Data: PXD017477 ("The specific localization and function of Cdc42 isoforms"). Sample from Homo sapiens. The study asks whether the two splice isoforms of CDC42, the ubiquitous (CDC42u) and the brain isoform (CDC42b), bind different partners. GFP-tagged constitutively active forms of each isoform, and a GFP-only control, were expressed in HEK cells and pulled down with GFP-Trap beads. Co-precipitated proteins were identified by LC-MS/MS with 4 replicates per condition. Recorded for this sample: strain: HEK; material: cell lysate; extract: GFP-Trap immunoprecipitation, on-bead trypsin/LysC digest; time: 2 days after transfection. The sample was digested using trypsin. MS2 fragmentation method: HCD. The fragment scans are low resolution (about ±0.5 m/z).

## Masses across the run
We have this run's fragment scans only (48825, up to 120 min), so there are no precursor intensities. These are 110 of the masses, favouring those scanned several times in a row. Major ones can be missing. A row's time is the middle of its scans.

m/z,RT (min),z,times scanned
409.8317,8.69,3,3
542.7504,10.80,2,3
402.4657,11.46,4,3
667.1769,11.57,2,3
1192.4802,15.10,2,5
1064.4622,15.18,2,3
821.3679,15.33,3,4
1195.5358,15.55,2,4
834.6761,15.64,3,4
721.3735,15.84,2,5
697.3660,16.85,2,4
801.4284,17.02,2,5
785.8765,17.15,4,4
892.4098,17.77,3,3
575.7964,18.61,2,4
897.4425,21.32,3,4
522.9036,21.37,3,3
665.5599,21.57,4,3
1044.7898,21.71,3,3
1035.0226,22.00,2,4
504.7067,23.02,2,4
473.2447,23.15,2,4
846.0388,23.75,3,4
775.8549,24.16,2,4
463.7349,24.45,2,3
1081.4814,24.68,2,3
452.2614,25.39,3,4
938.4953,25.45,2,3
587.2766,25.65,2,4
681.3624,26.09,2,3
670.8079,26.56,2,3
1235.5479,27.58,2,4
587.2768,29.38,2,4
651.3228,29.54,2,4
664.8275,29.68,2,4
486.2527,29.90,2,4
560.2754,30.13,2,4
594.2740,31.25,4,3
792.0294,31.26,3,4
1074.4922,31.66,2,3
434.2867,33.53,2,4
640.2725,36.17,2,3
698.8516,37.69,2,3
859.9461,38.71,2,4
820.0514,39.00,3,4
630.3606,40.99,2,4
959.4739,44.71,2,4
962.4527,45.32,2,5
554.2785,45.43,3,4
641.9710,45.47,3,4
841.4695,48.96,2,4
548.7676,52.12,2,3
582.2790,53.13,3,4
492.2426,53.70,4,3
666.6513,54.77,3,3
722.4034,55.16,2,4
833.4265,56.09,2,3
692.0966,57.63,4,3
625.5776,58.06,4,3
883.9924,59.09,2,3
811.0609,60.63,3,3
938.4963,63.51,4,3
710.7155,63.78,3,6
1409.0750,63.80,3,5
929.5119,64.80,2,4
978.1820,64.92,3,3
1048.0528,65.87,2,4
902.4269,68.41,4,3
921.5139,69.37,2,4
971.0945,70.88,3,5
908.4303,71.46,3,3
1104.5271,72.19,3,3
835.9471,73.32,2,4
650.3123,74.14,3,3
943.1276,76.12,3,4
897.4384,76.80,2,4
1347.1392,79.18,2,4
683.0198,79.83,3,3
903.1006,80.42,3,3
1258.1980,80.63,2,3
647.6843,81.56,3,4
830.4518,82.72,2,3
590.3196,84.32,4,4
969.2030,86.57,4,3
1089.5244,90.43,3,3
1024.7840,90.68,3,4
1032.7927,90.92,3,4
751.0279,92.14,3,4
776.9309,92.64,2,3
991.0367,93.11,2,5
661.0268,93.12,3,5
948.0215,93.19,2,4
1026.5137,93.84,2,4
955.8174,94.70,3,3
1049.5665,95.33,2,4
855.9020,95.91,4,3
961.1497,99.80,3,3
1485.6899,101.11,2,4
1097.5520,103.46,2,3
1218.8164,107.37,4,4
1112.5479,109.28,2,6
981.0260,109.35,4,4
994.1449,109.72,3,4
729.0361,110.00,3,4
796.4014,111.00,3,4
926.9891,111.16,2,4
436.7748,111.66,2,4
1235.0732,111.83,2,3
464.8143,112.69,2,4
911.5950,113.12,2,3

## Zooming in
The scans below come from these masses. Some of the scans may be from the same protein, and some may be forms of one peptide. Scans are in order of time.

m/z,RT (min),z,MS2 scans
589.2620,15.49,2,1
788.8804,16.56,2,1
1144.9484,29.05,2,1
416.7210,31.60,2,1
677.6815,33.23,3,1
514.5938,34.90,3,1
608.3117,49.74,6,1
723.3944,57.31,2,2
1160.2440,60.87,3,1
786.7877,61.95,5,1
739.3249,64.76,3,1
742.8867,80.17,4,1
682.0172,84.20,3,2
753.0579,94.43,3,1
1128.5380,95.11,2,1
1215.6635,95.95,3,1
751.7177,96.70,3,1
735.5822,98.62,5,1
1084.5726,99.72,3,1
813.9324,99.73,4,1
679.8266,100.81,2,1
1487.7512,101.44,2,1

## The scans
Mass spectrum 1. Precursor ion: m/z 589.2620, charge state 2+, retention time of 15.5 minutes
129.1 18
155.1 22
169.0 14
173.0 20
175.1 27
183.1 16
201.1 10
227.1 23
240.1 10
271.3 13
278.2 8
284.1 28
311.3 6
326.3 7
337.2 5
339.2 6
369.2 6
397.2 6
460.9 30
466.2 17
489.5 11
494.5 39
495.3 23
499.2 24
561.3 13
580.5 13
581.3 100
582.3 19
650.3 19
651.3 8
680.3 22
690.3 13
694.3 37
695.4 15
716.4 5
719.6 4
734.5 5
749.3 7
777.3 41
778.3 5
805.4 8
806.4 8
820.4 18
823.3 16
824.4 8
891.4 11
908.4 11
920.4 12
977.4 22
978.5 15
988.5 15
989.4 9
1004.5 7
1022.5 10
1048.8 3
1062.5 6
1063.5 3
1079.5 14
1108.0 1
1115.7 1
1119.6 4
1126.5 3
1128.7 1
Fragment annotation: 175.1 = y1 +R, 278.2 = y2 +C, 581.3 = y5 +SSE, 694.3 = y6 +L, 823.3 = y7 +E, 920.4 = y8 +P, 460.9 = y8^2, 977.4 = y9 +G, 489.5 = y9^2, 201.1 = b2 +EA, 805.4 = y7-18, 806.4 = y7-17, 183.1 = b2-18, 240.1 = b3-18, 337.2 = b4-18, 466.2 = b5-18, 173.0 = a2, 580.5 = precursor-18^2, 582.3 = y5+i, 695.4 = y6+i, 824.4 = y7+i, 978.5 = y9+i
Peptide call: EAGPELSSECR
Probability: 90%
Next best: -
Source protein: Rho guanine nucleotide exchange factor 40 (ARHGEF40, Q8TER5)

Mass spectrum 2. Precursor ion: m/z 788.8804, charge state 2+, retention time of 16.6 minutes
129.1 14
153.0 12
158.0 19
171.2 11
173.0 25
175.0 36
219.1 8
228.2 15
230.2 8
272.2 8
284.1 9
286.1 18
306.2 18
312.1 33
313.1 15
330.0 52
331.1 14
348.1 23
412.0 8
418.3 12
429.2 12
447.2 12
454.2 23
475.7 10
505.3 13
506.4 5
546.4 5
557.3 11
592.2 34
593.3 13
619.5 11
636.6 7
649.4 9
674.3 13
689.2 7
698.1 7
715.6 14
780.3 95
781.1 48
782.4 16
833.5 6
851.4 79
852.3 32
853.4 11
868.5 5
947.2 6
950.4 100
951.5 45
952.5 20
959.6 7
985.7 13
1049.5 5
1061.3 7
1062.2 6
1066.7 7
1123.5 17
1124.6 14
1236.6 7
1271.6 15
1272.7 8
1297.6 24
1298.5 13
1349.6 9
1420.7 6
Fragment annotation: 175.0 = y1 +R, 306.2 = y2 +M, 868.5 = y7, 1123.5 = y10 +PSA, 1349.6 = y12 +PE, 1420.7 = y13 +A, 228.2 = b2 +RA, 454.2 = b4 +PE, 1271.6 = b12, 636.6 = b12^2, 158.0 = y1-17, 418.3 = y3-17, 851.4 = y7-17, 129.1 = a1, 780.3 = precursor-18^2, 852.3 = y7-17+i, 1272.7 = b12+i
Peptide call: RAPEPSAGTFQEMR
Probability: 90%
Next best: -
Source protein: Rho guanine nucleotide exchange factor 40 (ARHGEF40, Q8TER5)

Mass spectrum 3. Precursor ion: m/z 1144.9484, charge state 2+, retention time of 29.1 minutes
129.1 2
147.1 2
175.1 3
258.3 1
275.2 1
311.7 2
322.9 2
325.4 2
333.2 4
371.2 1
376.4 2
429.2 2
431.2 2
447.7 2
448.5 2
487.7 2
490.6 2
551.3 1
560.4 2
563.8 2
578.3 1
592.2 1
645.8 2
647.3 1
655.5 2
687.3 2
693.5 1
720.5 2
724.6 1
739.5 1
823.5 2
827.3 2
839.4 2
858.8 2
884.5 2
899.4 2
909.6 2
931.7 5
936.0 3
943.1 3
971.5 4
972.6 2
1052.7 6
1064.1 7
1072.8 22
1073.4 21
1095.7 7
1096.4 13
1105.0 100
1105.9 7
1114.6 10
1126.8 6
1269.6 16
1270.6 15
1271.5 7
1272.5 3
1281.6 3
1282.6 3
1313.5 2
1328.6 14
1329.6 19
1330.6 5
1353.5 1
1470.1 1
Fragment annotation: nothing assigned
Peptide call: no peptide assigned

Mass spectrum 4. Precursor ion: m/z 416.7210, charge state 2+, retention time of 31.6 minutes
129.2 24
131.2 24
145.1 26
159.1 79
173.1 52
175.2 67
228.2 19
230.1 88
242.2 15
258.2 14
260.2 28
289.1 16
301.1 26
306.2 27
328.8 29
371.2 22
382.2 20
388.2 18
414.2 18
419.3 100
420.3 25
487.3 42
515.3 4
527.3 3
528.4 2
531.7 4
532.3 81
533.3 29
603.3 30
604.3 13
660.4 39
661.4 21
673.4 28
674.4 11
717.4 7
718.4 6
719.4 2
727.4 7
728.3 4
Fragment annotation: 175.2 = y1 +R, 306.2 = y2 +M, 419.3 = y3 +L, 532.3 = y4 +I, 603.3 = y5 +A, 660.4 = y6 +G, 717.4 = y7 +G, 173.1 = b2 +DG, 230.1 = b3 +G, 301.1 = b4 +A, 414.2 = b5 +I, 527.3 = b6 +L, 289.1 = y2-17, 515.3 = y4-17, 145.1 = a2, 420.3 = y3+i, 533.3 = y4+i, 604.3 = y5+i, 661.4 = y6+i
Peptide call: DGGAILMR
Probability: 99%
Next best: -
Source protein: Rho guanine nucleotide exchange factor 40 (ARHGEF40, Q8TER5)

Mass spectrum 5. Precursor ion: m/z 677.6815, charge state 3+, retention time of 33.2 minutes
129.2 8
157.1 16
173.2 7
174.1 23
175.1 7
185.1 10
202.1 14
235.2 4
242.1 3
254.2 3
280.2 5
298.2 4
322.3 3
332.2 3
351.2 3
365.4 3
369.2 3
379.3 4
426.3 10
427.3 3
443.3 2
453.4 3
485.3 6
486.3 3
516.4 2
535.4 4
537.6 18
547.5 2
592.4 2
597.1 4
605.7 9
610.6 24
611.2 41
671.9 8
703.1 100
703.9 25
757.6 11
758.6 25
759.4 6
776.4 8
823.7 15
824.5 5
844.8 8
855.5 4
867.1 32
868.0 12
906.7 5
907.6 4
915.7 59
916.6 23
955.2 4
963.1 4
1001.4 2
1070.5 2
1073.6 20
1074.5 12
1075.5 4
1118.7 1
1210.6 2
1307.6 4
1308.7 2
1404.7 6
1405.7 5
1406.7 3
Fragment annotation: 1073.6 = y11, 537.6 = y11^2, 1210.6 = y12 +H, 605.7 = y12^2, 1307.6 = y13 +P, 1404.7 = y14 +P, 703.1 = y14^2, 823.7 = y16^2 +LQ, 867.1 = y17^2 +S, 915.7 = y18^2 +P, 202.1 = b2 +NS, 157.1 = y1-18, 185.1 = b2-17, 369.2 = b4-17, 174.1 = a2, 671.9 = precursor-18^3, 1074.5 = y11+i, 1308.7 = y13+i, 1405.7 = y14+i
Peptide call: NSPSLQPPHPGSSTPTLASR
Probability: 99%
Next best: -
Source protein: Rho guanine nucleotide exchange factor 40 (ARHGEF40, Q8TER5)

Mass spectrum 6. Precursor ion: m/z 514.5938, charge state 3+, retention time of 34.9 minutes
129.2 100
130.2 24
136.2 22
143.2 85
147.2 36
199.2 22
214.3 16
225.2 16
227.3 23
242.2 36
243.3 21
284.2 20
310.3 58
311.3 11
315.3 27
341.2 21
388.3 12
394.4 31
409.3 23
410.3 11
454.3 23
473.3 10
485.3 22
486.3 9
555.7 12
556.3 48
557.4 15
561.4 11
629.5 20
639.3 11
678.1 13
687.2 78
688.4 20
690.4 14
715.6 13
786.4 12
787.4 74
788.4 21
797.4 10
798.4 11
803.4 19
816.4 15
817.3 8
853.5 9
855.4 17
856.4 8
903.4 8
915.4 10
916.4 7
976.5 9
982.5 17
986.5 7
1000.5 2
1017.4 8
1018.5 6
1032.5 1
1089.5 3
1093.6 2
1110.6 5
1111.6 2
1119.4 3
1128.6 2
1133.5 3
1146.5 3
Fragment annotation: 147.2 = y1 +K, 310.3 = y2 +Y, 409.3 = y3 +V, 556.3 = y4 +F, 816.4 = y6 +EM, 903.4 = y7 +S, 1017.4 = y9 +GG, 1146.5 = y10 +E, 242.2 = b2 +LK, 639.3 = b7, 855.4 = b9 +SE, 986.5 = b10 +M, 1133.5 = b11 +F, 129.2 = y1-18, 798.4 = y6-18, 1000.5 = y9-17, 1128.6 = y10-18, 225.2 = b2-17, 214.3 = a2, 136.2 = Imm-Y, 557.4 = y4+i, 817.3 = y6+i, 856.4 = b9+i, 1018.5 = y9+i
Peptide call: LKGPEGGSEMFVYK
Probability: 99%
Next best: -
Source protein: Rho guanine nucleotide exchange factor 40 (ARHGEF40, Q8TER5)

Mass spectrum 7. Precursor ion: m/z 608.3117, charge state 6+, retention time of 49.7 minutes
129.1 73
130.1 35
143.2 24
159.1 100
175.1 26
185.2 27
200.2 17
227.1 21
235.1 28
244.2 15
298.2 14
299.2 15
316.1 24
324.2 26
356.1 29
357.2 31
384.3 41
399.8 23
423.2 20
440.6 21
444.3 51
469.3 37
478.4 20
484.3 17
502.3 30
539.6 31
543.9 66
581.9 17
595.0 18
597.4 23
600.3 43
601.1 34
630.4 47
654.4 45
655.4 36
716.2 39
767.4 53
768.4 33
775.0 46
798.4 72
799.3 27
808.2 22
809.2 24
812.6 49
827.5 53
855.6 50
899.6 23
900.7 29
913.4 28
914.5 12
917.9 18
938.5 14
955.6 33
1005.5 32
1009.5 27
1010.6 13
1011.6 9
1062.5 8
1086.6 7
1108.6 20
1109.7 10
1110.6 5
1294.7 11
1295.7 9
Fragment annotation: 175.1 = y1 +R, 502.3 = y4 +EVV, 630.4 = y5 +Q, 1009.5 = y8 +EIH, 1108.6 = y9 +V, 1294.7 = y10 +W, 900.7 = y15^2, 775.0 = y20^3, 812.6 = y21^3 +L, 855.6 = y22^3 +E, 299.2 = b3 +VAK, 654.4 = b6 +PEE, 356.1 = y3-17, 484.3 = y4-18, 143.2 = a2, 384.3 = b7^2 or y6^2, 767.4 = y6 or b7, 159.1 = Imm-W, 1010.6 = y8+i, 1109.7 = y9+i
Peptide call: VAKPEELQWELGGHRDPSPSHWVEIHQEVVR
Probability: 99%
Next best: -
Source protein: Rho guanine nucleotide exchange factor 40 (ARHGEF40, Q8TER5)

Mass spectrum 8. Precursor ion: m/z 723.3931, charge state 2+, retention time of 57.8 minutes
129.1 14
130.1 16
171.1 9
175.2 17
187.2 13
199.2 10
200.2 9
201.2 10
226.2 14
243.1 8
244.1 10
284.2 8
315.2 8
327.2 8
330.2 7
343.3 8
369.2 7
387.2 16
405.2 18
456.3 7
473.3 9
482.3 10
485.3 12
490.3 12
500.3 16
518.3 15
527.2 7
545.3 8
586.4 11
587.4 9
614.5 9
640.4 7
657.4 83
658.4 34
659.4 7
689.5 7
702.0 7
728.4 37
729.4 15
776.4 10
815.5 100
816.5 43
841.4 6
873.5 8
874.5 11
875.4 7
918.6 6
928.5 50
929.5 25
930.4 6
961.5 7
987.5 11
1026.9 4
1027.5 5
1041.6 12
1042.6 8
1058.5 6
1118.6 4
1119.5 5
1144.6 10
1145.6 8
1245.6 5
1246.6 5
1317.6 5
Fragment annotation: 175.2 = y1 +R, 473.3 = y4 +GIQ, 657.4 = y6 +PS, 728.4 = y7 +A, 815.5 = y8 +S, 928.5 = y9 +L, 1041.6 = y10 +L, 1144.6 = y11 +C, 1245.6 = y12 +T, 201.2 = b2 +LS, 405.2 = b4 +TC, 518.3 = b5 +L, 456.3 = y4-17, 640.4 = y6-17, 614.5 = y12-18^2, 284.2 = b3-18, 387.2 = b4-18, 500.3 = b5-18, 490.3 = a5, 658.4 = y6+i, 729.4 = y7+i, 816.5 = y8+i, 929.5 = y9+i, 1042.6 = y10+i, 1145.6 = y11+i, 1246.6 = y12+i
Peptide call: LSTCLLSAPSGIQR
Probability: 90%
Next best: -
Source protein: Rho guanine nucleotide exchange factor 40 (ARHGEF40, Q8TER5)

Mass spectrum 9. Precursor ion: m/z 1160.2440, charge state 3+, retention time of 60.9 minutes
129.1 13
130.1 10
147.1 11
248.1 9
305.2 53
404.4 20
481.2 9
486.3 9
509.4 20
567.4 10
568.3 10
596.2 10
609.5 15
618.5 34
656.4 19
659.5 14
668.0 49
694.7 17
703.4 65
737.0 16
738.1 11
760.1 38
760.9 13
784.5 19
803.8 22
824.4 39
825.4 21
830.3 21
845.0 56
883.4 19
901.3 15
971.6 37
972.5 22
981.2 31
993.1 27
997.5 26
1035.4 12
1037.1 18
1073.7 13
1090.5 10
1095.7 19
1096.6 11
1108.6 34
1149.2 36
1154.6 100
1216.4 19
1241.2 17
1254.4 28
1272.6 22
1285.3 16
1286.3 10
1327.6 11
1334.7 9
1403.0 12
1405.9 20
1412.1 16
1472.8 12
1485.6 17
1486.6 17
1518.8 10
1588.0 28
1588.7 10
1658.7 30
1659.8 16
Fragment annotation: 147.1 = y1 +K, 248.1 = y2 +T, 305.2 = y3 +G, 567.4 = y5 +YV, 824.4 = y8 +GVT, 971.6 = y9 +F, 486.3 = y9^2, 1108.6 = y10 +H, 1472.8 = y13 +SNY, 1658.7 = y15 +GE, 1037.1 = y19^2, 1241.2 = y23^2, 1412.1 = y26^2 +QVN, 1485.6 = y27^2 +F, 509.4 = b5, 656.4 = b6 +F, 784.5 = b7 +Q, 883.4 = b8 +V, 997.5 = b9 +N, 568.3 = b10^2 +H, 618.5 = b11^2 +T, 1334.7 = b12 +V, 668.0 = b12^2, 703.4 = b13^2 +A, 1518.8 = b14 +L, 760.1 = b14^2, 1254.4 = b23^2, 1327.6 = b24^2 +F, 1405.9 = b26^2 +GV, 129.1 = y1-18, 1090.5 = y10-18, 1588.7 = b15-17, 845.0 = b16-18^2, 825.4 = y8+i, 972.5 = y9+i, 1659.8 = y15+i
Peptide call: GLSNHFQVNHTVALSTIGESNYHFGVTYVGTK selected as M+1
Probability: 85%
Next best: -
Source protein: Mitochondrial import receptor subunit TOM40 homolog (TOMM40, O96008)

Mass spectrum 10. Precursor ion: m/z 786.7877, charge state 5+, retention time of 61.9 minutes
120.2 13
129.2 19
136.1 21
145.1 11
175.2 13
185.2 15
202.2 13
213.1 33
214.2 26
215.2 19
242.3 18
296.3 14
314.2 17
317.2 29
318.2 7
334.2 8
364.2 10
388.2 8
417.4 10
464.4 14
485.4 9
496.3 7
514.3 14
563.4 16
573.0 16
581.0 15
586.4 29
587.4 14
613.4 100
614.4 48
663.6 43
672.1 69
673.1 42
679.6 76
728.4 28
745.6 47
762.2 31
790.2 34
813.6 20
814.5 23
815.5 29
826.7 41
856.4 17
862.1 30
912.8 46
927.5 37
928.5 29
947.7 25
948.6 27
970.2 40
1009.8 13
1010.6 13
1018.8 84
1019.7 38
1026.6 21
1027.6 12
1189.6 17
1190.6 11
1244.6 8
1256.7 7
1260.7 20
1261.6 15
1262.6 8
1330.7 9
Fragment annotation: 175.2 = y1 +R, 417.4 = y3 +NQ, 613.4 = y5 +PV, 728.4 = y6 +D, 856.4 = y7 +K, 927.5 = y8 +A, 1026.6 = y9 +V, 1189.6 = y10 +Y, 1260.7 = y11 +A, 762.2 = y13^2 +YV, 826.7 = y14^2 +E, 912.8 = y16^2 +TA, 970.2 = y17^2 +D, 1018.8 = y18^2 +P, 679.6 = y18^3, 242.3 = b2 +QI, 814.5 = b7, 581.0 = b10^2 +MQS, 790.2 = b14^2, 1256.7 = b11-17, 464.4 = y8^2 or b8-18^2, 862.1 = b16^2 or y15^2, 1009.8 = y18-18^2 or y9-17, 120.2 = Imm-F, 136.1 = Imm-Y, 614.4 = y5+i, 1027.6 = y9+i, 1190.6 = y10+i, 1261.6 = y11+i
Peptide call: QIIANHHMQSISFASGGDPDTAEYVAYVAKDPVNQR
Probability: 90%
Next best: -
Source protein: SHC-transforming protein 1 (SHC1, P29353)

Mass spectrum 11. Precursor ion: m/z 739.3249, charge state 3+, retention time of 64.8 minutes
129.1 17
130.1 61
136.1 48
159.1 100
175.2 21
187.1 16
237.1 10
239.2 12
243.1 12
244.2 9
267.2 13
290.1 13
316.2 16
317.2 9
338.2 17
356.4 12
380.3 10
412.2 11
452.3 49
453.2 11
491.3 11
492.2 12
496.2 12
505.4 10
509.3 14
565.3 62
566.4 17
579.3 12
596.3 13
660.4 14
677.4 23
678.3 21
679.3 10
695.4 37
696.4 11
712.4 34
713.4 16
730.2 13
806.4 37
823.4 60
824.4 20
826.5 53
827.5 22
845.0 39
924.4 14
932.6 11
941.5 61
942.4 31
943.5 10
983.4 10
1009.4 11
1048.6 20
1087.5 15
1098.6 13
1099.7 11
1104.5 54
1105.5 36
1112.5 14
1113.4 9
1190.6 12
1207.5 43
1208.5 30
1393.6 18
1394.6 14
Fragment annotation: 175.2 = y1 +R, 338.2 = y2 +Y, 452.3 = y3 +N, 565.3 = y4 +I, 712.4 = y5 +F, 826.5 = y6 +N, 941.5 = y7 +D, 1104.5 = y8 +Y, 1207.5 = y9 +C, 1393.6 = y10 +W, 243.1 = b2 +QN, 380.3 = b3 +H, 509.3 = b4 +E, 596.3 = b5 +S, 695.4 = b6 +V, 823.4 = b7 +Q, 412.2 = b7^2, 1009.4 = b8 +W, 505.4 = b8^2, 1112.5 = b9 +C, 1087.5 = y8-17, 1190.6 = y9-17, 491.3 = b4-18, 492.2 = b4-17, 677.4 = b6-18, 806.4 = b7-17, 496.2 = b8-18^2, 136.1 = Imm-Y, 159.1 = Imm-W, 453.2 = y3+i, 566.4 = y4+i, 696.4 = b6+i, 713.4 = y5+i, 824.4 = b7+i, 827.5 = y6+i, 942.4 = y7+i, 1105.5 = y8+i, 1113.4 = b9+i, 1208.5 = y9+i, 1394.6 = y10+i
Peptide call: QNHESVQWCYDNFINYR
Probability: 90%
Next best: -
Source protein: ATP-dependent RNA helicase DHX15 (DHX15, O43143)

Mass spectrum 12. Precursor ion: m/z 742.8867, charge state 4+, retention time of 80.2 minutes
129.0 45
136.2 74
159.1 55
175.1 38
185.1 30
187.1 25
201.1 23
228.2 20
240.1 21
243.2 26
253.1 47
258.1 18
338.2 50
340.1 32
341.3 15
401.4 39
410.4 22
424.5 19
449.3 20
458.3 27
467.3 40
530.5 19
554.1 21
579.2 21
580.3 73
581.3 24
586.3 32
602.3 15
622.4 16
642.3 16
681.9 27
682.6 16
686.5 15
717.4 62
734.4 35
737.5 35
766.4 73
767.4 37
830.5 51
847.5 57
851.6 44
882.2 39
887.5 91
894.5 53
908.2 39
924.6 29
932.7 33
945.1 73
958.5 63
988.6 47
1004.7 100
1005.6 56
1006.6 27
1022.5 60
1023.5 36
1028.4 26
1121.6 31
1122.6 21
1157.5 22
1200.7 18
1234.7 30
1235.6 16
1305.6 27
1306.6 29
Fragment annotation: 175.1 = y1 +R, 338.2 = y2 +Y, 467.3 = y3 +E, 580.3 = y4 +L, 766.4 = y5 +W, 894.5 = y6 +Q, 1022.5 = y7 +Q, 1121.6 = y8 +V, 1234.7 = y9 +I, 1305.6 = y10 +A, 882.2 = y14^2, 932.7 = y15^2 +T, 622.4 = y15^3, 1004.7 = y17^2 +GS, 734.4 = b6, 847.5 = b7 +L, 424.5 = b7^2, 449.3 = y3-18, 830.5 = b7-17, 1306.6 = b23-18^2, 717.4 = y11^2 or b6-17, 136.2 = Imm-Y, 159.1 = Imm-W, 581.3 = y4+i, 767.4 = y5+i, 1023.5 = y7+i, 1122.6 = y8+i, 1235.6 = y9+i
Peptide call: QANKEYLLGSTAEEKAIVQQWLEYR selected as M+1
Probability: 99%
Next best: -
Source protein: Eukaryotic translation elongation factor 1 epsilon-1 (EEF1E1, O43324)

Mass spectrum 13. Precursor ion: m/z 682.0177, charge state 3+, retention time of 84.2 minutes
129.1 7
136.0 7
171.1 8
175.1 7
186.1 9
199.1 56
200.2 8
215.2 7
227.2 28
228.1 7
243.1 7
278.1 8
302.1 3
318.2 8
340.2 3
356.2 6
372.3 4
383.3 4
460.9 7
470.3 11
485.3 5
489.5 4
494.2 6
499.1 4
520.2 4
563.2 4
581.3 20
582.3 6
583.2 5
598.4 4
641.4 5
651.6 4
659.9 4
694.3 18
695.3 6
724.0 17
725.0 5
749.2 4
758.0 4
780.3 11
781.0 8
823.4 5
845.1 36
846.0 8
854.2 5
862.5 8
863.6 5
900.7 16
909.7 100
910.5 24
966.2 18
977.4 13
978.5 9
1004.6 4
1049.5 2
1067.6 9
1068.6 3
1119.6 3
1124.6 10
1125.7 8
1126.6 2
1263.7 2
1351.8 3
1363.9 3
Relative to scan 1, the neutral mass is about 866.52 Da heavier. Shared peaks include scan 1's y1, y2, y5, y6, y7 and y9. Shifted by that mass: scan 1's b2 to 1067.6 (b9 here).
Fragment annotation: 175.1 = y1 +R, 278.1 = y2 +C, 494.2 = y4 +SE, 581.3 = y5 +S, 694.3 = y6 +L, 823.4 = y7 +E, 977.4 = y9 +GP, 724.0 = y13^2, 780.3 = y14^2 +L, 845.1 = y15^2 +E, 909.7 = y16^2 +E, 966.2 = y17^2 +L, 227.2 = b2 +LL, 356.2 = b3 +E, 485.3 = b4 +E, 598.4 = b5 +L, 1067.6 = b9, 1124.6 = b10 +G, 900.7 = y16-18^2, 199.1 = a2, 582.3 = y5+i, 695.3 = y6+i, 978.5 = y9+i, 1068.6 = b9+i, 1125.7 = b10+i
Peptide call: LLEELLREAGPELSSECR
Probability: 90%
Next best: -
Source protein: Rho guanine nucleotide exchange factor 40 (ARHGEF40, Q8TER5)

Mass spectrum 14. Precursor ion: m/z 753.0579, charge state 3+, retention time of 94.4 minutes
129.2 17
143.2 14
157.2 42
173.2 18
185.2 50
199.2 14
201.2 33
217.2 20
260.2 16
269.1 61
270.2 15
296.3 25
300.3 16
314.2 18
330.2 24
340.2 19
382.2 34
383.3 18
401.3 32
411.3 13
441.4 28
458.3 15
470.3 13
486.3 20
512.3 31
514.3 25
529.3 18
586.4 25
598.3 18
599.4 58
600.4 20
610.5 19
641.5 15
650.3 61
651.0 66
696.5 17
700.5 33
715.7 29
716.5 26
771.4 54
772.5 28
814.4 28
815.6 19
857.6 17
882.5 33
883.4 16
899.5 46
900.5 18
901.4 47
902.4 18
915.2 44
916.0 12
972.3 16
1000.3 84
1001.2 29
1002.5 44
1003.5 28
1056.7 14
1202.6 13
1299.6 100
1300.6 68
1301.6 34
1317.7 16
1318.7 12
Fragment annotation: 458.3 = y4, 529.3 = y5 +A, 814.4 = y8 +GEV, 901.4 = y9 +S, 1002.5 = y10 +T, 1202.6 = y12 +SL, 1299.6 = y13 +P, 650.3 = y13^2, 185.2 = b2 +LA, 401.3 = b4 +TD, 514.3 = b5 +L, 129.2 = y1-18, 641.5 = y13-18^2, 696.5 = b7-18, 157.2 = a2, 486.3 = a5, 599.4 = a6, 201.2 = b4^2 or y2-17, 715.7 = y21^3 or y14^2, 902.4 = y9+i, 1003.5 = y10+i, 1300.6 = y13+i
Peptide call: LATDLLSLMPSLTSGEVAHCAK
Probability: 90%
Next best: -
Source protein: FAST kinase domain-containing protein 4 (TBRG4, Q969Z0)

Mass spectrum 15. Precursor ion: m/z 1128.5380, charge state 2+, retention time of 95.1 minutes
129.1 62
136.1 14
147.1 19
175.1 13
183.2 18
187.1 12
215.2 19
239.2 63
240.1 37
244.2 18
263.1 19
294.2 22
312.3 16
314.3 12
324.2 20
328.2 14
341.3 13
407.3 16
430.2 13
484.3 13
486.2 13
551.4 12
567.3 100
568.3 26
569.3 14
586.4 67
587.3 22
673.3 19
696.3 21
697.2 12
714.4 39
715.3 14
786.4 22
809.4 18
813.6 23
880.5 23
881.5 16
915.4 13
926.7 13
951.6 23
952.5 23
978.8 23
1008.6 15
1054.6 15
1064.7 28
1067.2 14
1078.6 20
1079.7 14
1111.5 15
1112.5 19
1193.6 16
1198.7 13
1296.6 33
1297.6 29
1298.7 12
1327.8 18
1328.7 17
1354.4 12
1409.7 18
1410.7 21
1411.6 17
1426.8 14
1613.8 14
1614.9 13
Fragment annotation: 147.1 = y1 +K, 294.2 = y2 +F, 407.3 = y3 +L, 673.3 = y5 +HE, 786.4 = y6 +L, 915.4 = y7 +E, 1078.6 = y8 +Y, 1193.6 = y9 +D, 1296.6 = y10 +C, 1409.7 = y11 +I, 1613.8 = y13 +GF, 215.2 = b2 +VD, 328.2 = b3 +L, 129.1 = y1-18, 187.1 = a2, 136.1 = Imm-Y, 1079.7 = y8+i, 1297.6 = y10+i, 1614.9 = y13+i
Peptide call: VDLNSNGFICDYELHELFK
Probability: 90%
Next best: -
Source protein: Plastin-3 (PLS3, P13797)

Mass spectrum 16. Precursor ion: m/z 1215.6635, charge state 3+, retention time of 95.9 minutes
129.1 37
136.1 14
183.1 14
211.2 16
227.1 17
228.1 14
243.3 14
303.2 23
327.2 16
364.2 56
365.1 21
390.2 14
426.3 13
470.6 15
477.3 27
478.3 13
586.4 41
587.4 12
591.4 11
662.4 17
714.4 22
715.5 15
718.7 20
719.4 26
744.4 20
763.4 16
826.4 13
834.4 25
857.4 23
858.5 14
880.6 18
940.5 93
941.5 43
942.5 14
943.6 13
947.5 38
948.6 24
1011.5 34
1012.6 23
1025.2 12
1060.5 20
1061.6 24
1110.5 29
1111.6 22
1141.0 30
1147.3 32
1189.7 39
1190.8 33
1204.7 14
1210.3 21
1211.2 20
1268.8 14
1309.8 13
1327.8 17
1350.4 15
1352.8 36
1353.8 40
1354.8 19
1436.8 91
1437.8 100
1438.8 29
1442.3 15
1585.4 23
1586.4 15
Fragment annotation: 303.2 = y2 +RK, 940.5 = y9, 1011.5 = y10 +A, 1110.5 = y11 +V, 1436.8 = y15, 880.6 = y18^2 +PLL, 1147.3 = y23^2, 227.1 = b2 +LL, 364.2 = b3 +H, 183.1 = b3^2, 477.3 = b4 +I, 591.4 = b5 +N, 662.4 = b6 +A, 763.4 = b7 +T, 834.4 = b8 +A, 947.5 = b9 +L, 1060.5 = b10 +L, 1189.7 = b11 +E, 1352.8 = b12 +Y, 129.1 = y1-18, 826.4 = y8-17, 1025.2 = y21-18^2, 136.1 = Imm-Y, 941.5 = y9+i, 948.6 = b9+i, 1012.6 = y10+i, 1111.6 = y11+i, 1190.8 = b11+i, 1437.8 = y15+i
Peptide call: LLHINATALLEYPEYSGPLLPASAVAPGPSALDRK
Probability: 99%
Next best: -
Source protein: FAST kinase domain-containing protein 4 (TBRG4, Q969Z0)

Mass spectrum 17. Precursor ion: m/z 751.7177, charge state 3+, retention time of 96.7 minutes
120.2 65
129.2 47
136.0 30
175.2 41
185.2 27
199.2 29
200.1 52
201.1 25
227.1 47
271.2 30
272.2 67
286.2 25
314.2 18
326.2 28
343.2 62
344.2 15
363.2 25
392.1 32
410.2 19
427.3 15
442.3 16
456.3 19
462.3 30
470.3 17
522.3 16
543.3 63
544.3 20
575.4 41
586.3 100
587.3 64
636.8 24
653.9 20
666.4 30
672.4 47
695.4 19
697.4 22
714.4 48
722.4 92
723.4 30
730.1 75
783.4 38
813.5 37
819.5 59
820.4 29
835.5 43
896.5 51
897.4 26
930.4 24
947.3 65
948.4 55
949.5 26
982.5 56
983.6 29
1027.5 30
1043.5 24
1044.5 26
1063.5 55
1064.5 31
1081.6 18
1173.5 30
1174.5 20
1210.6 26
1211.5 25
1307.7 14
Fragment annotation: 175.2 = y1 +R, 272.2 = y2 +P, 343.2 = y3 +A, 456.3 = y4 +I, 543.3 = y5 +S, 672.4 = y6 +E, 819.5 = y7 +F, 410.2 = y7^2, 948.4 = y8 +E, 1063.5 = y9 +D, 1210.6 = y10 +F, 1027.5 = y18^2, 200.1 = b2 +AQ, 271.2 = b3 +A, 470.3 = b5 +AK, 783.4 = b8 +PCI, 896.5 = b9 +L, 1043.5 = b10 +F, 522.3 = b10^2, 326.2 = y3-17, 930.4 = y8-18, 314.2 = a4, 442.3 = a5, 120.2 = Imm-F, 544.3 = y5+i, 820.4 = y7+i, 897.4 = b9+i, 949.5 = y8+i, 1064.5 = y9+i, 1211.5 = y10+i
Peptide call: AQAAKPCILFFDEFESIAPR
Probability: 90%
Next best: -
Source protein: Peroxisomal ATPase PEX1 (PEX1, O43933)

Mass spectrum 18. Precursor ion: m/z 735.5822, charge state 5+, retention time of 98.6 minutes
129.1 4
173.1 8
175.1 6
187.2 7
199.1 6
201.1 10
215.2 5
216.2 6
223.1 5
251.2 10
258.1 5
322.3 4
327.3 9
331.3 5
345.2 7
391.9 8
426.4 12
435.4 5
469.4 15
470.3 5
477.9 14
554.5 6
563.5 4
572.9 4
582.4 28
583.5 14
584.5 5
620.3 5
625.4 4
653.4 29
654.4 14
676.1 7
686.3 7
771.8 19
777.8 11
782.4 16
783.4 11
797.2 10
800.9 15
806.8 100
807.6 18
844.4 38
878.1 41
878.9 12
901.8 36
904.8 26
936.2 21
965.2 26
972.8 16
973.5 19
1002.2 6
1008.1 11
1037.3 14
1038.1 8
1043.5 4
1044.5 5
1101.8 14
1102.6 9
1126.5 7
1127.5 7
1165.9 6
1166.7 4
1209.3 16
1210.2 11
Fragment annotation: 175.1 = y1 +R, 331.3 = y2 +R, 676.1 = y11^2, 797.2 = y13^2 +EL, 904.8 = y15^2 +SQ, 973.5 = y16^2 +H, 1037.3 = y17^2 +Q, 1101.8 = y18^2 +E, 1165.9 = y19^2 +Q, 777.8 = y19^3, 1209.3 = y20^2 +S, 806.8 = y20^3, 844.4 = y21^3 +L, 878.1 = y22^3 +T, 901.8 = y23^3 +A, 936.2 = y24^3 +C, 965.2 = y25^3 +S, 1008.1 = y26^3 +E, 251.2 = b2 +HL, 322.3 = b3 +A, 469.4 = b4 +F, 582.4 = b5 +L, 653.4 = b6 +A, 327.3 = b6^2, 782.4 = b7 +E, 391.9 = b7^2, 435.4 = b8^2 +S, 1043.5 = b10 +CA, 572.9 = b11^2 +T, 1126.5 = b11-18, 223.1 = a2, 625.4 = a6, 470.3 = b4+i, 583.5 = b5+i, 654.4 = b6+i
Peptide call: HLAFLAESCATLSQEQHSQELLAELLTHLERR
Probability: 90%
Next best: -
Source protein: FAST kinase domain-containing protein 4 (TBRG4, Q969Z0)

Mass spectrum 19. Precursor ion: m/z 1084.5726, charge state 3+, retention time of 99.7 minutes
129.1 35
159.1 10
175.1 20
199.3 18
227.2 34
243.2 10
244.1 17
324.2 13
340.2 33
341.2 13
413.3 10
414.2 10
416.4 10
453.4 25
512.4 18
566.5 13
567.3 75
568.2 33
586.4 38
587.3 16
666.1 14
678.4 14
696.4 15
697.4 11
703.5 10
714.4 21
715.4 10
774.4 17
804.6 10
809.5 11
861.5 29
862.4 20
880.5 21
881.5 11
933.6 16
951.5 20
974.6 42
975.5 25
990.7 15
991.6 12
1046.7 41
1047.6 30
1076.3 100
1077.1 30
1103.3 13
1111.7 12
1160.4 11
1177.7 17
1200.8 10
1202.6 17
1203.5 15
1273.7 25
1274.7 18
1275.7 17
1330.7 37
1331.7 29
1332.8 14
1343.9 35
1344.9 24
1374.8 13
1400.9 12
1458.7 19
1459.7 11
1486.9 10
Fragment annotation: 175.1 = y1 +R, 416.4 = y3 +LK, 774.4 = y6 +END, 861.5 = y7 +S, 974.6 = y8 +L, 1202.6 = y10 +EV, 1273.7 = y11 +A, 1330.7 = y12 +G, 666.1 = y12^2, 1458.7 = y13 +Q, 1160.4 = y21^2, 1343.9 = y24^2 +HDD, 227.2 = b2 +LL, 340.2 = b3 +I, 453.4 = b4 +L, 566.5 = b5 +I, 703.5 = b6 +H, 933.6 = b8 +DD, 1046.7 = b9 +L, 1486.9 = b13, 199.3 = a2, 862.4 = y7+i, 975.5 = y8+i, 1047.6 = b9+i, 1203.5 = y10+i, 1274.7 = y11+i, 1331.7 = y12+i, 1459.7 = y13+i
Peptide call: LLILIHDDLPTELCGFQGAEVLSENDLKR
Probability: 90%
Next best: -
Source protein: Rho guanine nucleotide exchange factor 40 (ARHGEF40, Q8TER5)

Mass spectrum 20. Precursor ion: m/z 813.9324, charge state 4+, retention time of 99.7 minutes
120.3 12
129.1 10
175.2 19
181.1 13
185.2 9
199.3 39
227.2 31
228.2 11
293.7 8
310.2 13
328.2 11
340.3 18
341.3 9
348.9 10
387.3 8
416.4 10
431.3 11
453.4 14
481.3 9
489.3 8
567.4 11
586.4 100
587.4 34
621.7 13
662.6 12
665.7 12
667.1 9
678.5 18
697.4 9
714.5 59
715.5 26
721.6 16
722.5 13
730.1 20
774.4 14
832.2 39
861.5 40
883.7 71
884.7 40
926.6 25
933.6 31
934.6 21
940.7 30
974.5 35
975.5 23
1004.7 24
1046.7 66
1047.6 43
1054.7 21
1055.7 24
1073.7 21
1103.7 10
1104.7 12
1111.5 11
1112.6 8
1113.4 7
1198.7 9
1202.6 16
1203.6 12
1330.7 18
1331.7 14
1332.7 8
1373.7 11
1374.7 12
Fragment annotation: 175.2 = y1 +R, 416.4 = y3 +LK, 774.4 = y6 +END, 861.5 = y7 +S, 431.3 = y7^2, 974.5 = y8 +L, 1073.7 = y9 +V, 1202.6 = y10 +E, 1330.7 = y12 +GA, 832.2 = y15^2 +GFQ, 883.7 = y16^2 +C, 1004.7 = y18^2 +EL, 1103.7 = y20^2 +PT, 227.2 = b2 +LL, 340.3 = b3 +I, 453.4 = b4 +L, 933.6 = b8, 1046.7 = b9 +L, 1373.7 = b12 +PTE, 199.3 = a2, 730.1 = y13^2 or y20-18^3, 934.6 = b8+i, 975.5 = y8+i, 1047.6 = b9+i, 1203.6 = y10+i, 1331.7 = y12+i, 1374.7 = b12+i
Peptide call: LLILIHDDLPTELCGFQGAEVLSENDLKR selected as M+1
Probability: 90%
Next best: -
Source protein: Rho guanine nucleotide exchange factor 40 (ARHGEF40, Q8TER5)

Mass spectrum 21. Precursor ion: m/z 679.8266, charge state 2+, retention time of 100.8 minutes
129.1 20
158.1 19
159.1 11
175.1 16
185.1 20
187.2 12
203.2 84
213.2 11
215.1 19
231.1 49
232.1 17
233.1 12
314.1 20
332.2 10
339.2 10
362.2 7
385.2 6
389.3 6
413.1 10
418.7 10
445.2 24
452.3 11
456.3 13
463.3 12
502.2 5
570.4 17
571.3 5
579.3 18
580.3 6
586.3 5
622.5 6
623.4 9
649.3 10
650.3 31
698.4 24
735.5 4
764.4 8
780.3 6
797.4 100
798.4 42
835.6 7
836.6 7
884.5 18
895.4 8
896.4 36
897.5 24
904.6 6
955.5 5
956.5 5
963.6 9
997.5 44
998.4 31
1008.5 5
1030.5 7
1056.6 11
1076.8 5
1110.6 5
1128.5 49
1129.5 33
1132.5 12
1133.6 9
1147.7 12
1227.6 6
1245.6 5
Fragment annotation: 175.1 = y1 +R, 232.1 = y2 +G, 579.3 = y5 +CLM, 650.3 = y6 +A, 797.4 = y7 +F, 896.4 = y8 +V, 997.5 = y9 +T, 1128.5 = y10 +M, 1227.6 = y11 +V, 231.1 = b2 +MV, 362.2 = b3 +M, 463.3 = b4 +T, 158.1 = y1-17, 215.1 = y2-17, 213.2 = b2-18, 445.2 = b4-18, 203.2 = a2, 580.3 = y5+i, 798.4 = y7+i, 897.5 = y8+i, 998.4 = y9+i, 1129.5 = y10+i
Peptide call: MVMTVFACLMGR
Probability: 90%
Next best: -
Source protein: Plastin-3 (PLS3, P13797)

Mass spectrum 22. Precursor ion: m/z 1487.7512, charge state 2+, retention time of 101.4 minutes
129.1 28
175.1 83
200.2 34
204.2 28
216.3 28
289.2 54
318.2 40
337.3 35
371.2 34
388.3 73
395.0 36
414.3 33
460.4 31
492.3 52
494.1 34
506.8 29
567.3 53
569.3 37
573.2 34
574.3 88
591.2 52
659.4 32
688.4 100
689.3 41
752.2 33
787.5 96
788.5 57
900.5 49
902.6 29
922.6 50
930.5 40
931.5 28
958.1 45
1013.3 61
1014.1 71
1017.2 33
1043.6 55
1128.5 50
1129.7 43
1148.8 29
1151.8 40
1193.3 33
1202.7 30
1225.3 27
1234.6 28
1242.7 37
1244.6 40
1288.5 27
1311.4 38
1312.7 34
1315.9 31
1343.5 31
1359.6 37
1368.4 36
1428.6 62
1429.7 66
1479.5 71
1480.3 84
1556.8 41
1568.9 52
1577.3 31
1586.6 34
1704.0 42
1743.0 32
Fragment annotation: 175.1 = y1 +R, 289.2 = y2 +N, 388.3 = y3 +V, 574.3 = y4 +W, 688.4 = y5 +N, 787.5 = y6 +V, 900.5 = y7 +I, 1128.5 = y9 +DI, 1428.6 = y12 +AND, 1556.8 = y13 +K, 1014.1 = y18^2, 492.3 = b4, 591.2 = b5 +V, 573.2 = b5-18, 930.5 = b8-18, 1043.6 = b9-18, 689.3 = y5+i, 788.5 = y6+i, 1129.7 = y9+i, 1429.7 = y12+i
Peptide call: YTLNVLEDLGDGQKANDDIIVNWVNR
Probability: 99%
Next best: -
Source protein: Plastin-3 (PLS3, P13797)

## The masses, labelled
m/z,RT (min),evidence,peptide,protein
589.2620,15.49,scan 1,EAGPELSSECR,ARHGEF40
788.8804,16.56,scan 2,RAPEPSAGTFQEMR,ARHGEF40
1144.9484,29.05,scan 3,unlabelled,-
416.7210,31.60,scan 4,DGGAILMR,ARHGEF40
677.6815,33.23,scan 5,NSPSLQPPHPGSSTPTLASR,ARHGEF40
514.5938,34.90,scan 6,LKGPEGGSEMFVYK,ARHGEF40
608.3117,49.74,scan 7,VAKPEELQWELGGHRDPSPSHWVEIHQEVVR,ARHGEF40
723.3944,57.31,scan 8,LSTCLLSAPSGIQR,ARHGEF40
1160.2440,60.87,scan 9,GLSNHFQVNHTVALSTIGESNYHFGVTYVGTK selected as M+1,TOMM40
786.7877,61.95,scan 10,QIIANHHMQSISFASGGDPDTAEYVAYVAKDPVNQR,SHC1
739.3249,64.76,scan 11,QNHESVQWCYDNFINYR,DHX15
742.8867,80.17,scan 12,QANKEYLLGSTAEEKAIVQQWLEYR selected as M+1,EEF1E1
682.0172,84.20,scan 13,LLEELLREAGPELSSECR,ARHGEF40
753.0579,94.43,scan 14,LATDLLSLMPSLTSGEVAHCAK,TBRG4
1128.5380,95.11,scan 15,VDLNSNGFICDYELHELFK,PLS3
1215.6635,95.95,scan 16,LLHINATALLEYPEYSGPLLPASAVAPGPSALDRK,TBRG4
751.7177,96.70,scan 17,AQAAKPCILFFDEFESIAPR,PEX1
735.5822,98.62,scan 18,HLAFLAESCATLSQEQHSQELLAELLTHLERR,TBRG4
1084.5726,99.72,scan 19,LLILIHDDLPTELCGFQGAEVLSENDLKR,ARHGEF40
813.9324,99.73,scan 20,LLILIHDDLPTELCGFQGAEVLSENDLKR selected as M+1,ARHGEF40
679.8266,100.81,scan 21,MVMTVFACLMGR,PLS3
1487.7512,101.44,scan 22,YTLNVLEDLGDGQKANDDIIVNWVNR,PLS3

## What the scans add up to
- Scans 1, 2, 4, 5, 6, 7, 8, 13, 19 and 20: 9 peptides of Rho guanine nucleotide exchange factor 40 (ARHGEF40, Q8TER5). These scans cover residues 162-175, 623-682, 734-741, 910-923, 1217-1234, 1303-1316 and 1479-1498 of its 1519 residues.
- Scans 14, 16 and 18: 3 peptides of FAST kinase domain-containing protein 4 (TBRG4, Q969Z0). These scans cover residues 183-214, 316-337 and 454-488 of its 631 residues.
- Scans 15, 21 and 22: 3 peptides of Plastin-3 (PLS3, P13797). These scans cover residues 24-42, 505-530 and 614-625 of its 630 residues.